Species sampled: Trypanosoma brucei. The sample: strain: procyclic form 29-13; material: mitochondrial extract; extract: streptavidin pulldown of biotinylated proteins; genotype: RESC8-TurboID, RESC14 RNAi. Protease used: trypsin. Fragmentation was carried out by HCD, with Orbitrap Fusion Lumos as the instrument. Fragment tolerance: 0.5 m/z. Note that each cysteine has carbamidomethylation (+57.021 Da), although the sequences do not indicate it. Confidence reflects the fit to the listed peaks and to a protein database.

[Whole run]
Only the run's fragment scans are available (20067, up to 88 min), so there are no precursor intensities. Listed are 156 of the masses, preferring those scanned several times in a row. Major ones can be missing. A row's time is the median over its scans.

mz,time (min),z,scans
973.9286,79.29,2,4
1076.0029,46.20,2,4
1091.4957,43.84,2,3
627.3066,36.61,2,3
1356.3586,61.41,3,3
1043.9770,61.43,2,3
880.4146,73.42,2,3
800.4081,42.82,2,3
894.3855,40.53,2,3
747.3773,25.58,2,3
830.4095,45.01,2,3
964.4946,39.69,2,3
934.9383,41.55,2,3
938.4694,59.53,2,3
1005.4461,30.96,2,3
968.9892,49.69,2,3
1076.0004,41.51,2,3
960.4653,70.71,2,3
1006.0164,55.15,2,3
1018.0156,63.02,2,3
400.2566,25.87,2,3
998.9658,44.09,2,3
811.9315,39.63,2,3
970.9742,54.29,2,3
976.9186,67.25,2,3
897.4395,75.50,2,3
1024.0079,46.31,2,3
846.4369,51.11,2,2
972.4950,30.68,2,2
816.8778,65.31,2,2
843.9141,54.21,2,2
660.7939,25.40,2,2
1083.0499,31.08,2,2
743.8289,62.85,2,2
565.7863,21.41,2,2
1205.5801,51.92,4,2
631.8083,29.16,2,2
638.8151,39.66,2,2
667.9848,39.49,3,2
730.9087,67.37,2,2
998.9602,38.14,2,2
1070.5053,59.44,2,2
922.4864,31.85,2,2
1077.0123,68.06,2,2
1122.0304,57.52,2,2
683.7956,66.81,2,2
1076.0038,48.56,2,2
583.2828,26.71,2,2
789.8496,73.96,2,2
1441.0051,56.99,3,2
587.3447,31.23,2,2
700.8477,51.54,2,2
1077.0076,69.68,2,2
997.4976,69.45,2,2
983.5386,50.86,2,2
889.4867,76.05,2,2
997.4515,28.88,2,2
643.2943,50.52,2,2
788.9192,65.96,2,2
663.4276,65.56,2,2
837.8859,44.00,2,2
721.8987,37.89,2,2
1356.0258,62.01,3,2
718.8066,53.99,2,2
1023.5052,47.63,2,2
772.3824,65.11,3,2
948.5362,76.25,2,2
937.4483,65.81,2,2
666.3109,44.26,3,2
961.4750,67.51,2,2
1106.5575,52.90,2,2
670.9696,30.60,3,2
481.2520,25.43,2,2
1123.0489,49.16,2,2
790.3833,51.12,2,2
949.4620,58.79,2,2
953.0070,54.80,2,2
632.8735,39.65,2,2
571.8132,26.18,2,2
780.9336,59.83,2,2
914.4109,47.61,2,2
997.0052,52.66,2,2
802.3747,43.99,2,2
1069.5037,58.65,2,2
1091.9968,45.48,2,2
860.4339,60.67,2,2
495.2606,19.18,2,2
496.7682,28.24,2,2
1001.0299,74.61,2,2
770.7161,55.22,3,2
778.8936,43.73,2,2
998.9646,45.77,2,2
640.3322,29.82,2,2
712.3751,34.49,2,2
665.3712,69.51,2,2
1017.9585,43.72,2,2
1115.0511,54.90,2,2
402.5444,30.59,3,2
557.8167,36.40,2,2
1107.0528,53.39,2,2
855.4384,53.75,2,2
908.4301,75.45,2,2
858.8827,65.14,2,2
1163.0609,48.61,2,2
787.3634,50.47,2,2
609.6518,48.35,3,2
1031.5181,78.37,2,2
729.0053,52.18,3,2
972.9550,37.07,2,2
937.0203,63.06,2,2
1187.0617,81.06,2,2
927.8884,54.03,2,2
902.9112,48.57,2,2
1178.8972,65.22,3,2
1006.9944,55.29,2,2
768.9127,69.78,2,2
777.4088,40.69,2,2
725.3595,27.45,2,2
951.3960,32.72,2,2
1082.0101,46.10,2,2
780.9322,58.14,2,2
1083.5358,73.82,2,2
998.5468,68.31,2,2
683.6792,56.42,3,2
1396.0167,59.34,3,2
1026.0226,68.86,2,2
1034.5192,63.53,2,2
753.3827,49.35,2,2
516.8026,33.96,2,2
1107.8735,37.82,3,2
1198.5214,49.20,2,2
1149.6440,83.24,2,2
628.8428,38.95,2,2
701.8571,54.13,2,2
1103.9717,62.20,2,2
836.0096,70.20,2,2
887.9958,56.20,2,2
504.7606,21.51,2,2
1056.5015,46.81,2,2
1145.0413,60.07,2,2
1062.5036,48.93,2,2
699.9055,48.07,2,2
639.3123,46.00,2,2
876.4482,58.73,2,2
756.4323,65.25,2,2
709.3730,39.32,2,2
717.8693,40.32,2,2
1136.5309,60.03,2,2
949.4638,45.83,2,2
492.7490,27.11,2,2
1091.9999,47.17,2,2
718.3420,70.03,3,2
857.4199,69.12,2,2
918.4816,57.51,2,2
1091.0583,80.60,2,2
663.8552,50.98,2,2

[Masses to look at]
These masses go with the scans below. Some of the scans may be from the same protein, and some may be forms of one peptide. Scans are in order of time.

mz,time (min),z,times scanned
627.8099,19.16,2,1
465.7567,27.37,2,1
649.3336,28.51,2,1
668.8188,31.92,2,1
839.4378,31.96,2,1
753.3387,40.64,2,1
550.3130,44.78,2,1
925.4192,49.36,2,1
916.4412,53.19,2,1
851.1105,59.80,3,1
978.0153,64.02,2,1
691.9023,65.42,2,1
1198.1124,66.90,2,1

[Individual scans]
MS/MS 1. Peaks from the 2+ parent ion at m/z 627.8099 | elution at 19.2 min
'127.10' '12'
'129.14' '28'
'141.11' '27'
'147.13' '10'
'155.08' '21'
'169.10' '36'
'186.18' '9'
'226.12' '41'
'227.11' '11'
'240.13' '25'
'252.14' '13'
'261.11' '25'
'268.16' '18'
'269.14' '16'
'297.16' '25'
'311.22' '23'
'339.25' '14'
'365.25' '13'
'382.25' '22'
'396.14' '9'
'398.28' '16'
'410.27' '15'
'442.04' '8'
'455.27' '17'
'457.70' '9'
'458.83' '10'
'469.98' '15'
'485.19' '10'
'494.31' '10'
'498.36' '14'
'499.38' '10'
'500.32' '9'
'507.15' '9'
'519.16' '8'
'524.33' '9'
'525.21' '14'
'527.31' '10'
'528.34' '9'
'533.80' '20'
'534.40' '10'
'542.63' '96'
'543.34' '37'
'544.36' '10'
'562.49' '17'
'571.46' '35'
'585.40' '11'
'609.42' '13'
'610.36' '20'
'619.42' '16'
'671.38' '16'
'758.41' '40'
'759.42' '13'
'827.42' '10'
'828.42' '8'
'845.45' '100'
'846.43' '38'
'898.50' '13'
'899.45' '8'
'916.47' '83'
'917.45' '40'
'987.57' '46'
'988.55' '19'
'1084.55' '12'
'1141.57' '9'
Peaks accounted for:
y1 +K	147.13
y2 +N	261.11
y3 +H	398.28
y4 +G	455.27
y6 +ES	671.38
y7 +S	758.41
y8 +S	845.45
y9 +A	916.47
y9^2	458.83
y10 +A	987.57
y10^2	494.31
y11 +P	1084.55
y11^2	542.63
y12 +G	1141.57
y12^2	571.46
b3 +LGP	268.16
b4 +A	339.25
b5 +A	410.27
y1-18	129.14
y5-18	524.33
y8-18	827.42
y9-18	898.50
a3	240.13
a4	311.22
a5	382.25
y7 M+1	759.42
y8 M+1	846.43
y9 M+1	917.45
y10 M+1	988.55
Ranked matches:
#1 LGPAASSESGHNK [confident]

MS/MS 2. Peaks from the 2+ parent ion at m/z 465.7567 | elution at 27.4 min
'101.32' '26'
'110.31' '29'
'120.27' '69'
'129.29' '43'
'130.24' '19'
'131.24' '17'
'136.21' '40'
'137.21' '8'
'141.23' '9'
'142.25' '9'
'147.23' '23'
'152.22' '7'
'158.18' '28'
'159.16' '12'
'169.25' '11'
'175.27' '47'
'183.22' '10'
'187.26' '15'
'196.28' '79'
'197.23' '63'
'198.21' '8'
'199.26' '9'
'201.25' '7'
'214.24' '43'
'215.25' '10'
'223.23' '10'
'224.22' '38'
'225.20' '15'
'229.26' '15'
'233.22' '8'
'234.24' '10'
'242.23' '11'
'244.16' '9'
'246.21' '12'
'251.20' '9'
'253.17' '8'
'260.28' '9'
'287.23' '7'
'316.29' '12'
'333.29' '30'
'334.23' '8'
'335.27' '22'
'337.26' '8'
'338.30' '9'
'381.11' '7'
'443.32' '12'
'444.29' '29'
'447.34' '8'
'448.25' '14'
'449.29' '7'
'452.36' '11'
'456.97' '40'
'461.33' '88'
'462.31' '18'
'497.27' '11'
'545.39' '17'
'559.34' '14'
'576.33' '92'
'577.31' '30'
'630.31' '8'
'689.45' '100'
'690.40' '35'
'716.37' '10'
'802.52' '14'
Peaks accounted for:
y1 +R	175.27
y2 +A	246.21
y3 +S	333.29
y4 +Q	461.33
y5 +D	576.33
y6 +L	689.45
y7 +L	802.52
b2 +QL	242.23
y1-17	158.18
y4-18	443.32
y4-17	444.29
y5-17	559.34
b2-18	224.22
b3-18	337.26
b3-17	338.30
b4-18	452.36
a2	214.24
p-18^2	456.97
y4 M+1	462.31
y5 M+1	577.31
y6 M+1	690.40
Ranked matches:
#1 QLLDQSAR [confident]

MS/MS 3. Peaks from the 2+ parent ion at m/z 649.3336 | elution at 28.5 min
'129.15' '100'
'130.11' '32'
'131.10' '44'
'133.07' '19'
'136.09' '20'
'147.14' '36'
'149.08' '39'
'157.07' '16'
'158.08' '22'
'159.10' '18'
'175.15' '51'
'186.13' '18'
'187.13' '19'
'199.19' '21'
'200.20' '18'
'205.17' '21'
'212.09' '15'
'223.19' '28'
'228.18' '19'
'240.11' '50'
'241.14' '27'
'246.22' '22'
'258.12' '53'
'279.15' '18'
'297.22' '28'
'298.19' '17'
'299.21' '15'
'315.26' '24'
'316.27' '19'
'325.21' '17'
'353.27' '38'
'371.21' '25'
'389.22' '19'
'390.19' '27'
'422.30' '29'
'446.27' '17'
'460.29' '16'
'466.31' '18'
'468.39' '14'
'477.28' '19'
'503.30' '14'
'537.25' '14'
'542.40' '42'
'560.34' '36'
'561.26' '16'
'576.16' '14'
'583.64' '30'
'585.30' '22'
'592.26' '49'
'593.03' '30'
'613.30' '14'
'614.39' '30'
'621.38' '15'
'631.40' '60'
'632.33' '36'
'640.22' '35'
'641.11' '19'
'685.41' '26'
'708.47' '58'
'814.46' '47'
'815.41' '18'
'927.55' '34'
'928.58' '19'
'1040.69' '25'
Peaks accounted for:
y1 +K	147.14
y4 +QAM	477.28
y5 +H	614.39
y6 +A	685.41
y7 +E	814.46
y8 +I	927.55
y9 +L	1040.69
b2 +EQ	258.12
b3 +L	371.21
b5 +IE	613.30
y1-18	129.15
y4-17	460.29
b2-18	240.11
b3-18	353.27
b4-18	466.31
p-18^2	640.22
y7 M+1	815.41
y8 M+1	928.58
Ranked matches:
#1 EQLIEAHQAMK [confident]

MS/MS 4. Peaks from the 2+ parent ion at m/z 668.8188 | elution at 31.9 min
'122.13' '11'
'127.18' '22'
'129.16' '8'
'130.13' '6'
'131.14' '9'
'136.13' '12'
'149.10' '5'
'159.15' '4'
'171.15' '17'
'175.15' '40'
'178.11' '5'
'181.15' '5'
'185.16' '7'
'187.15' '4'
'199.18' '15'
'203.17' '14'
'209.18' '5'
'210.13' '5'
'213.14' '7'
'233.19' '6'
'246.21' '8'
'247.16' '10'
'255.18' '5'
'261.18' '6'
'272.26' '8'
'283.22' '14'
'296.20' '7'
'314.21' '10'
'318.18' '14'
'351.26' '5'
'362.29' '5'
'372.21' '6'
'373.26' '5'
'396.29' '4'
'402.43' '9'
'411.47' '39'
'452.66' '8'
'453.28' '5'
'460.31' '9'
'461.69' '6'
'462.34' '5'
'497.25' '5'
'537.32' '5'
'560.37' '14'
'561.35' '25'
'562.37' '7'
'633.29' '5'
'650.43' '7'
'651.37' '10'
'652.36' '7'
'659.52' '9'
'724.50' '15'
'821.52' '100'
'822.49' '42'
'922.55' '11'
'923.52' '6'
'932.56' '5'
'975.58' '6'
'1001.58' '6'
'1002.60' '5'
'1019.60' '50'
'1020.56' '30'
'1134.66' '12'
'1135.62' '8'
Peaks accounted for:
y2 +PR	272.26
y3 +T	373.26
y4 +S	460.31
y5 +T	561.35
y6 +Y	724.50
y7 +P	821.52
y7^2	411.47
y8 +T	922.55
y9 +P	1019.60
y10 +D	1134.66
b2 +AM	203.17
b3 +D	318.18
y2-17	255.18
y7-18^2	402.43
y9-18	1001.58
b2-18	185.16
y1 or a2	175.15
immonium Y	136.13
y5 M+1	562.37
y7 M+1	822.49
y8 M+1	923.52
y9 M+1	1020.56
y10 M+1	1135.62
Ranked matches:
#1 AMDPTPYTSTPR [confident]

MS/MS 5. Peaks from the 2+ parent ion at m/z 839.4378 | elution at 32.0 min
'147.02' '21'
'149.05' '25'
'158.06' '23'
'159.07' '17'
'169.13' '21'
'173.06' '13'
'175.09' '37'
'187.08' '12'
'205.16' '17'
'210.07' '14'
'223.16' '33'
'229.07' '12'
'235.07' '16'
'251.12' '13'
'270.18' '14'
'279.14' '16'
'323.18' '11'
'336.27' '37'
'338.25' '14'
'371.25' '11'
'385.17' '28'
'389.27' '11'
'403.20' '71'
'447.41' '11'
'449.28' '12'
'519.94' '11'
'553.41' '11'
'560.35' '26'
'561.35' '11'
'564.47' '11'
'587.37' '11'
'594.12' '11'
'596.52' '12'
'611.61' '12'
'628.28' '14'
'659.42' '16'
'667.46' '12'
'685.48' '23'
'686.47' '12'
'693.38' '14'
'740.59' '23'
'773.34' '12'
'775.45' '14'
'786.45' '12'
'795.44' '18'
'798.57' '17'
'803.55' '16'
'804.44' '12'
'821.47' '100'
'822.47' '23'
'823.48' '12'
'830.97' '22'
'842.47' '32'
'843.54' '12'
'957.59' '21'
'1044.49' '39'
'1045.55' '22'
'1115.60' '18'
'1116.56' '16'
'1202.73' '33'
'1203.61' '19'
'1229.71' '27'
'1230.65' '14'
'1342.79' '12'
Peaks accounted for:
y1 +K	147.02
y4 +GAQ	403.20
y6 +PQ	628.28
y7 +G	685.48
y8 +L	798.57
y12	1229.71
y13 +L	1342.79
y14^2 +H	740.59
b3 +VVH	336.27
b4 +L	449.28
y7-18	667.46
y7 M+1	686.47
y12 M+1	1230.65
Ranked matches:
#1 VVHLSDNDLGPQGAQK [confident]

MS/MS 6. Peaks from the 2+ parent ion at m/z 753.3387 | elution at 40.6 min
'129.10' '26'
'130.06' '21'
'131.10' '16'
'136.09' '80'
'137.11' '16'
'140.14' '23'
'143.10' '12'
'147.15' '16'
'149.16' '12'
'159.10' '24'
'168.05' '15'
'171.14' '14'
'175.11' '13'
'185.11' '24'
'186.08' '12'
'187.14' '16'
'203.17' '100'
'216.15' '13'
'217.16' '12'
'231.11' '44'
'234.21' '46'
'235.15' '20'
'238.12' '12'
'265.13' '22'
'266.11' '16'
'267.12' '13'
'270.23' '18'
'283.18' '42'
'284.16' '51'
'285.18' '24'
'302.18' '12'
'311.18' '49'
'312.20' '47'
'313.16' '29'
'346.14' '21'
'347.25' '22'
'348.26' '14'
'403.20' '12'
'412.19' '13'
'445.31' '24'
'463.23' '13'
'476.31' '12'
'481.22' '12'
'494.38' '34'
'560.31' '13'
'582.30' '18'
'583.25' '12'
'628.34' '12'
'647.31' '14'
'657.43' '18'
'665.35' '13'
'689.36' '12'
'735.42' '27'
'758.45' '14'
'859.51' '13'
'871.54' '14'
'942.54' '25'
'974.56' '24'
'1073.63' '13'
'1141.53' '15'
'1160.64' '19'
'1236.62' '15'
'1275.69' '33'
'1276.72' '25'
Peaks accounted for:
y1 +K	147.15
y2 +S	234.21
y3 +I	347.25
y4 +F	494.38
y5 +Y	657.43
y6 +T	758.45
y7 +T	859.51
y8 +D	974.56
y10 +GE	1160.64
y11 +D	1275.69
b2 +TE	231.11
b3 +D	346.14
b4 +G	403.20
b6 +ED	647.31
y1-18	129.10
y2-18	216.15
y4-18	476.31
b10-18	1141.53
a2	203.17
immonium Y	136.09
y11 M+1	1276.72
Ranked matches:
#1 TEDGEDTTYFISK [confident]

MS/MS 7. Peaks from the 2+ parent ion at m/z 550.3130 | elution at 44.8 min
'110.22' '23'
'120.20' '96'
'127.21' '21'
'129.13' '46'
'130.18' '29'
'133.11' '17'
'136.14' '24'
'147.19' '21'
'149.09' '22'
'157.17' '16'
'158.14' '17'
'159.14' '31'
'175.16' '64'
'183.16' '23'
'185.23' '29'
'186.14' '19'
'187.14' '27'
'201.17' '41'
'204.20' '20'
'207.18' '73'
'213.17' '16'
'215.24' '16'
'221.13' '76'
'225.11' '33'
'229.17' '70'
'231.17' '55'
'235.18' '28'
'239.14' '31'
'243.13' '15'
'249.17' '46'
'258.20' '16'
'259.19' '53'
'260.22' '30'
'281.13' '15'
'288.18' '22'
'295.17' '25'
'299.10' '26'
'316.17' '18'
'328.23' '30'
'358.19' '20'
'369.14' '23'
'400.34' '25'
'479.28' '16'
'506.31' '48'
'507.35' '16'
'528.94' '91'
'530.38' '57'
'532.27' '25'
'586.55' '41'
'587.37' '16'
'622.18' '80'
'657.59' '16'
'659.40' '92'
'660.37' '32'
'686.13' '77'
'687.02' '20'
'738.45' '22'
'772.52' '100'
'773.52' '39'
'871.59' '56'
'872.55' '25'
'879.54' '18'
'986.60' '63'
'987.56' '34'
Peaks accounted for:
y1 +R	175.16
y2 +L	288.18
y4 +NQ	530.38
y5 +E	659.40
y6 +L	772.52
y7 +V	871.59
y8 +D	986.60
b2 +ID	229.17
b3 +V	328.23
y1-18	157.17
y1-17	158.14
a2	201.17
y5 M+1	660.37
y6 M+1	773.52
y7 M+1	872.55
y8 M+1	987.56
Ranked matches:
#1 IDVLENQLR [confident]

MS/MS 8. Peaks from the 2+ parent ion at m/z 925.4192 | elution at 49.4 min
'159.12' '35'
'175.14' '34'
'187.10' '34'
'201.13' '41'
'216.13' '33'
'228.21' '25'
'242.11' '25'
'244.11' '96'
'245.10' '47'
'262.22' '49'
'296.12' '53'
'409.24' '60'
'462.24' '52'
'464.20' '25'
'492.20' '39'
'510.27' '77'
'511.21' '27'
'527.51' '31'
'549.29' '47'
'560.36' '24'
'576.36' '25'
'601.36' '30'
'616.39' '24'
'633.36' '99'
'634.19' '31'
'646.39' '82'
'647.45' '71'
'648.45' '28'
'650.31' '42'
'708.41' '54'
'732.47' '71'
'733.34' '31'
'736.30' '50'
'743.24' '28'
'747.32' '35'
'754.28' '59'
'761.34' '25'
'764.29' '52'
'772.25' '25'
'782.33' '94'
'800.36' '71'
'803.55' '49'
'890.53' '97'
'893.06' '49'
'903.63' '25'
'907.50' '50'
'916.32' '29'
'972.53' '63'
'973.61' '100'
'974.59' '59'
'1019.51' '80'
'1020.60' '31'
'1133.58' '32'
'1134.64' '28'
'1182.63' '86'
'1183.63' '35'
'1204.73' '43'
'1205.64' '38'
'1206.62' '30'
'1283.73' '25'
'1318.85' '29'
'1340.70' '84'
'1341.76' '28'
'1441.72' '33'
Peaks accounted for: none made
Ranked matches: unassigned

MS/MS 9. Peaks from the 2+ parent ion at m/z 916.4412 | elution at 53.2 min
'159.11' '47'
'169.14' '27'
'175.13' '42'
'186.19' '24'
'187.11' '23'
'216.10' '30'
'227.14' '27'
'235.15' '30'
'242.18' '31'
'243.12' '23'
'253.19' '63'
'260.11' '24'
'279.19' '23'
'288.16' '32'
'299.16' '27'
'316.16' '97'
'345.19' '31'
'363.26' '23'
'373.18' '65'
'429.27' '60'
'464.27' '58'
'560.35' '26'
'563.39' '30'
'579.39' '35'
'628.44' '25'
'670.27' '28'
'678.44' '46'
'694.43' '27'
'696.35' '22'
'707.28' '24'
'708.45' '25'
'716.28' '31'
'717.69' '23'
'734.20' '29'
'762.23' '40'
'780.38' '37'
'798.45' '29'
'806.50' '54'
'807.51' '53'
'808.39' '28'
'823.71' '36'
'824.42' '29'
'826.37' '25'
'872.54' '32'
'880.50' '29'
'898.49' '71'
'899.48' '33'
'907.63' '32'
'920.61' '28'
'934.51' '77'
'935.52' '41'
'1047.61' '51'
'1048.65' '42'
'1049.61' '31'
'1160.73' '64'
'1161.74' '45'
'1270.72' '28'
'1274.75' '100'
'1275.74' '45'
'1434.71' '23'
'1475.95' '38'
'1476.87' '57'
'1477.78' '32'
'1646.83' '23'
Peaks accounted for:
y1 +R	175.13
y5	563.39
y6 +D	678.44
y8 +IE	920.61
y9 +E	1049.61
y11 +PQ	1274.75
y12 +C	1434.71
y14 +PD	1646.83
b2 +GK	186.19
b2-17	169.14
p-18^2	907.63
y11 M+1	1275.74
Ranked matches:
#1 GKPDCPQEIEDFLAGR [confident]

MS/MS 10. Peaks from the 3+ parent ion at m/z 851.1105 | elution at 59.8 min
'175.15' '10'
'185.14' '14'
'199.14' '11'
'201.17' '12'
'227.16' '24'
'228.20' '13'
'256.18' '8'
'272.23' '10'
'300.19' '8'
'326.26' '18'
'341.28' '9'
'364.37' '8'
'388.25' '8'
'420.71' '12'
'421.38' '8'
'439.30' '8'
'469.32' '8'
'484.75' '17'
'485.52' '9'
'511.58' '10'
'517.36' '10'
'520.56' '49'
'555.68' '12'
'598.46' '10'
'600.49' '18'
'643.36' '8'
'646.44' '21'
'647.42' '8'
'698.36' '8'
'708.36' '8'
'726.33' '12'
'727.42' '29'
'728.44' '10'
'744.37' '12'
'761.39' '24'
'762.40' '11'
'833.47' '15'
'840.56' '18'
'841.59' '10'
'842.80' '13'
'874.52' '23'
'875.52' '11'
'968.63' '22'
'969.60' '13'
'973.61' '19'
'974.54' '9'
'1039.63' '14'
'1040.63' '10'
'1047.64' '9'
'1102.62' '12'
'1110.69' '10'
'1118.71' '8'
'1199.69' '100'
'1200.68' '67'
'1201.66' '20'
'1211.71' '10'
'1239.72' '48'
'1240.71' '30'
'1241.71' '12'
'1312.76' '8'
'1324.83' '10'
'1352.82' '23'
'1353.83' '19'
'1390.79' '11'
Peaks accounted for:
y1 +R	175.15
y3 +VN	388.25
y4 +E	517.36
y5 +E	646.44
y6 +D	761.39
y7 +L	874.52
y8 +V	973.61
y9 +E	1102.62
y10 +P	1199.69
y10^2	600.49
y11 +L	1312.76
b3 +RAI	341.28
b4 +Q	469.32
b5 +E	598.46
b6 +E	727.42
b6^2	364.37
b7 +L	840.56
b8 +Q	968.63
b9 +A	1039.63
b9^2	520.56
b10 +A	1110.69
b11 +E	1239.72
b12 +L	1352.82
y2-17	272.23
y6-17	744.37
y5 M+1	647.42
b6 M+1	728.44
y6 M+1	762.40
b7 M+1	841.59
y7 M+1	875.52
b8 M+1	969.60
y8 M+1	974.54
b9 M+1	1040.63
y10 M+1	1200.68
b11 M+1	1240.71
b12 M+1	1353.83
Ranked matches:
#1 RAIQEELQAAELPEVLDEEVNR [confident]

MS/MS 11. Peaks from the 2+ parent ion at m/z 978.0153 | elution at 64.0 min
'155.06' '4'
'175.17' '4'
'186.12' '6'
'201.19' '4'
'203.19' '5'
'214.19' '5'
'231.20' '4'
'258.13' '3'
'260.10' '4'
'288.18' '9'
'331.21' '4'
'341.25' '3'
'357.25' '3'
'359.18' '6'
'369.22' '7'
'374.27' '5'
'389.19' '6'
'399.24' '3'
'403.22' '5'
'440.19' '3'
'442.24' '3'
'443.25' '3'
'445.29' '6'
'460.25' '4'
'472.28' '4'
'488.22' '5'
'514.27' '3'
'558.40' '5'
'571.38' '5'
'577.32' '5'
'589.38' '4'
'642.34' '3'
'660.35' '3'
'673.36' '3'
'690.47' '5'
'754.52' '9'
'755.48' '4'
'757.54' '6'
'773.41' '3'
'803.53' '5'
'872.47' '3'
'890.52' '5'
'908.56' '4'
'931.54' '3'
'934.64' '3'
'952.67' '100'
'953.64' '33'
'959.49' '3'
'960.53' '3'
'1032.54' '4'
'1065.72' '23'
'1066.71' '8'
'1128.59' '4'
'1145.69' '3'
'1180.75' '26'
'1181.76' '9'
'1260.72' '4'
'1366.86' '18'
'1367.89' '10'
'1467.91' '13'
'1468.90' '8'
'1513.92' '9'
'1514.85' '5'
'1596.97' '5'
Peaks accounted for:
y1 +R	175.17
y3 +AQ	374.27
y4 +A	445.29
y5 +L	558.40
y7 +PV	754.52
y9 +PT	952.67
y10 +I	1065.72
y11 +D	1180.75
y12 +W	1366.86
y13 +T	1467.91
y14 +E	1596.97
b2 +VM	231.20
b3 +G	288.18
b4 +A	359.18
b5 +E	488.22
b6 +T	589.38
b8 +WD	890.52
y3-17	357.25
y9-18	934.64
b4-18	341.25
b6-18	571.38
b7-18	757.54
b8-18	872.47
a2	203.19
a4	331.21
a5	460.25
y7 M+1	755.48
y9 M+1	953.64
y10 M+1	1066.71
y11 M+1	1181.76
y12 M+1	1367.89
y13 M+1	1468.90
Ranked matches:
#1 VMGAETWDIPTPVLAAQR [confident]

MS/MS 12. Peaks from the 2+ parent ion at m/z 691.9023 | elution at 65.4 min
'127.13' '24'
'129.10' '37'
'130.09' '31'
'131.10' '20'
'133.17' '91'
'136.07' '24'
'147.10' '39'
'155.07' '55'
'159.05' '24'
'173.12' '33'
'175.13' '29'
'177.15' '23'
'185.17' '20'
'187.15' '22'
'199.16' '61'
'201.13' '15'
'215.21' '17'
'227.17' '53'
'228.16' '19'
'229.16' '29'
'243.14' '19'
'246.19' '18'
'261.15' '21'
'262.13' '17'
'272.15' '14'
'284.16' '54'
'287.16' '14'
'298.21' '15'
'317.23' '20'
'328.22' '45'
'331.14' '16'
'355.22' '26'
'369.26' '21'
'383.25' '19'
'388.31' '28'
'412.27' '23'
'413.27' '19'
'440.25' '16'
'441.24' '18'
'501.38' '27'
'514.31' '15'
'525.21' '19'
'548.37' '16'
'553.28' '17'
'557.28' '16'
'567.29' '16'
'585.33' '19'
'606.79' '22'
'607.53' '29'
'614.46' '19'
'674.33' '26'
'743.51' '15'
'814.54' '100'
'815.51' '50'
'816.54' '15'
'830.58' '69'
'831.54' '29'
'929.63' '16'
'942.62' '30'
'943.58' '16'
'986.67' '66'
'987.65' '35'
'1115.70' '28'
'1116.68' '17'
Peaks accounted for:
y1 +K	147.10
y2 +V	246.19
y3 +A	317.23
y4 +A	388.31
y5 +L	501.38
y6 +I	614.46
y7 +E	743.51
y8 +S	830.58
y9 +V	929.63
y10 +G	986.67
y11 +E	1115.70
b6	553.28
y1-18	129.10
y2-17	229.16
a4	369.26
y8 M+1	831.54
y10 M+1	987.65
y11 M+1	1116.68
Ranked matches:
#1 LGPEGVSEILAAVK [confident]

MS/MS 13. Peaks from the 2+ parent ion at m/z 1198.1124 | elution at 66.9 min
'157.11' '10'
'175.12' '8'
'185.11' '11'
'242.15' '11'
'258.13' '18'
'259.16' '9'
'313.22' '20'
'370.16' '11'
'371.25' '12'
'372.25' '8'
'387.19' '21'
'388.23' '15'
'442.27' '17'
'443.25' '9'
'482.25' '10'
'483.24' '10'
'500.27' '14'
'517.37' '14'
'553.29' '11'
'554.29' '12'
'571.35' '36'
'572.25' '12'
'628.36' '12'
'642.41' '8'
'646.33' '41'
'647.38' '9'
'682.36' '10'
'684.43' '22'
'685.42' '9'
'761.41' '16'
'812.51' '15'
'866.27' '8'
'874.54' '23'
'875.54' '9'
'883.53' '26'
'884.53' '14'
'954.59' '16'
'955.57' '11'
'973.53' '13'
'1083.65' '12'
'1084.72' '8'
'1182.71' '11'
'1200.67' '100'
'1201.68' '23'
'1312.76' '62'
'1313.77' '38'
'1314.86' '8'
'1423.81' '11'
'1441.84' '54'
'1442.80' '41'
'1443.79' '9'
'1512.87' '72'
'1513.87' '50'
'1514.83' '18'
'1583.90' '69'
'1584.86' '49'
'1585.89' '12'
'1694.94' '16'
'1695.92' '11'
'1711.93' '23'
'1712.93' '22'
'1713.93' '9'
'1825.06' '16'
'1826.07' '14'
Relative to scan 10, this peptide measures about 156.10 Da lighter. The peaks in common include scan 10's y1, y4, y5, y6, y7, y8 and y11. Moved by the same mass: that scan's b3 to 185.11 (b2 here), b4 to 313.22 (b3 here), b5 to 442.27 (b4 here), b6 to 571.35 (b5 here), b7 to 684.43 (b6 here).
Peaks accounted for:
y1 +R	175.12
y4 +EVN	517.37
y5 +E	646.33
y6 +D	761.41
y7 +L	874.54
y8 +V	973.53
y11 +LPE	1312.76
y12 +E	1441.84
y13 +A	1512.87
y14 +A	1583.90
y15 +Q	1711.93
y16 +L	1825.06
b2 +AI	185.11
b3 +Q	313.22
b4 +E	442.27
b5 +E	571.35
b6 +L	684.43
b7 +Q	812.51
b8 +A	883.53
b9 +A	954.59
b10 +E	1083.65
y3-17	371.25
y4-17	500.27
y5-18	628.36
y10-17	1182.71
y12-18	1423.81
y15-17	1694.94
b5-18	553.29
b5-17	554.29
y1-18 or a2	157.11
b5 M+1	572.25
y5 M+1	647.38
b6 M+1	685.42
y7 M+1	875.54
b8 M+1	884.53
b10 M+1	1084.72
y11 M+1	1313.77
y12 M+1	1442.80
y13 M+1	1513.87
y14 M+1	1584.86
y15-17 M+1	1695.92
y15 M+1	1712.93
y16 M+1	1826.07
Ranked matches:
#1 AIQEELQAAELPEVLDEEVNR [confident]

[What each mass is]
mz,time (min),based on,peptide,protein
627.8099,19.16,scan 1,LGPAASSESGHNK,C-CAP/cofactor C-like domain-containing protein (Q388J8)
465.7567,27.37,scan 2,QLLDQSAR,Tb07.13M20.220
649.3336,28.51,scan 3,EQLIEAHQAMK,Tb07.13M20.220
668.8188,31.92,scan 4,AMDPTPYTSTPR,Tb07.13M20.220
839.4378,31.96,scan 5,VVHLSDNDLGPQGAQK,Tb07.27M11.750
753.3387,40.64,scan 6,TEDGEDTTYFISK,C-CAP/cofactor C-like domain-containing protein (Q388J8)
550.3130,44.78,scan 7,IDVLENQLR,Uncharacterized protein (Q388K3)
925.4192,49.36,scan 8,unknown,-
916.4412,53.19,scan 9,GKPDCPQEIEDFLAGR,C-CAP/cofactor C-like domain-containing protein (Q388J8)
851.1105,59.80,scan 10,RAIQEELQAAELPEVLDEEVNR,Tb07.13M20.220
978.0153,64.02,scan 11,VMGAETWDIPTPVLAAQR,Tb07.21H15.440
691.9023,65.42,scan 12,LGPEGVSEILAAVK,Tb07.27M11.750
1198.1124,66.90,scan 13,AIQEELQAAELPEVLDEEVNR,Tb07.13M20.220

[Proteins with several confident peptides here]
- Scans 1, 6 and 9: 3 peptides of C-CAP/cofactor C-like domain-containing protein (Tb10.61.2870, Q388J8). These scans cover residues 162-174 and 338-366 of its 463 residues.
- Scans 2, 3, 4, 10 and 13: 5 peptides of Trichohyalin (Tb07.13M20.220, Q57YC0). These scans cover residues 165-186, 237-244, 279-289 and 590-601 of its 608 residues.
- Scans 5 and 12: 2 peptides of Leucine-rich repeat protein (LRRP) (Tb07.27M11.750, Q57WQ7). These scans cover residues 70-85 and 218-231 of its 448 residues.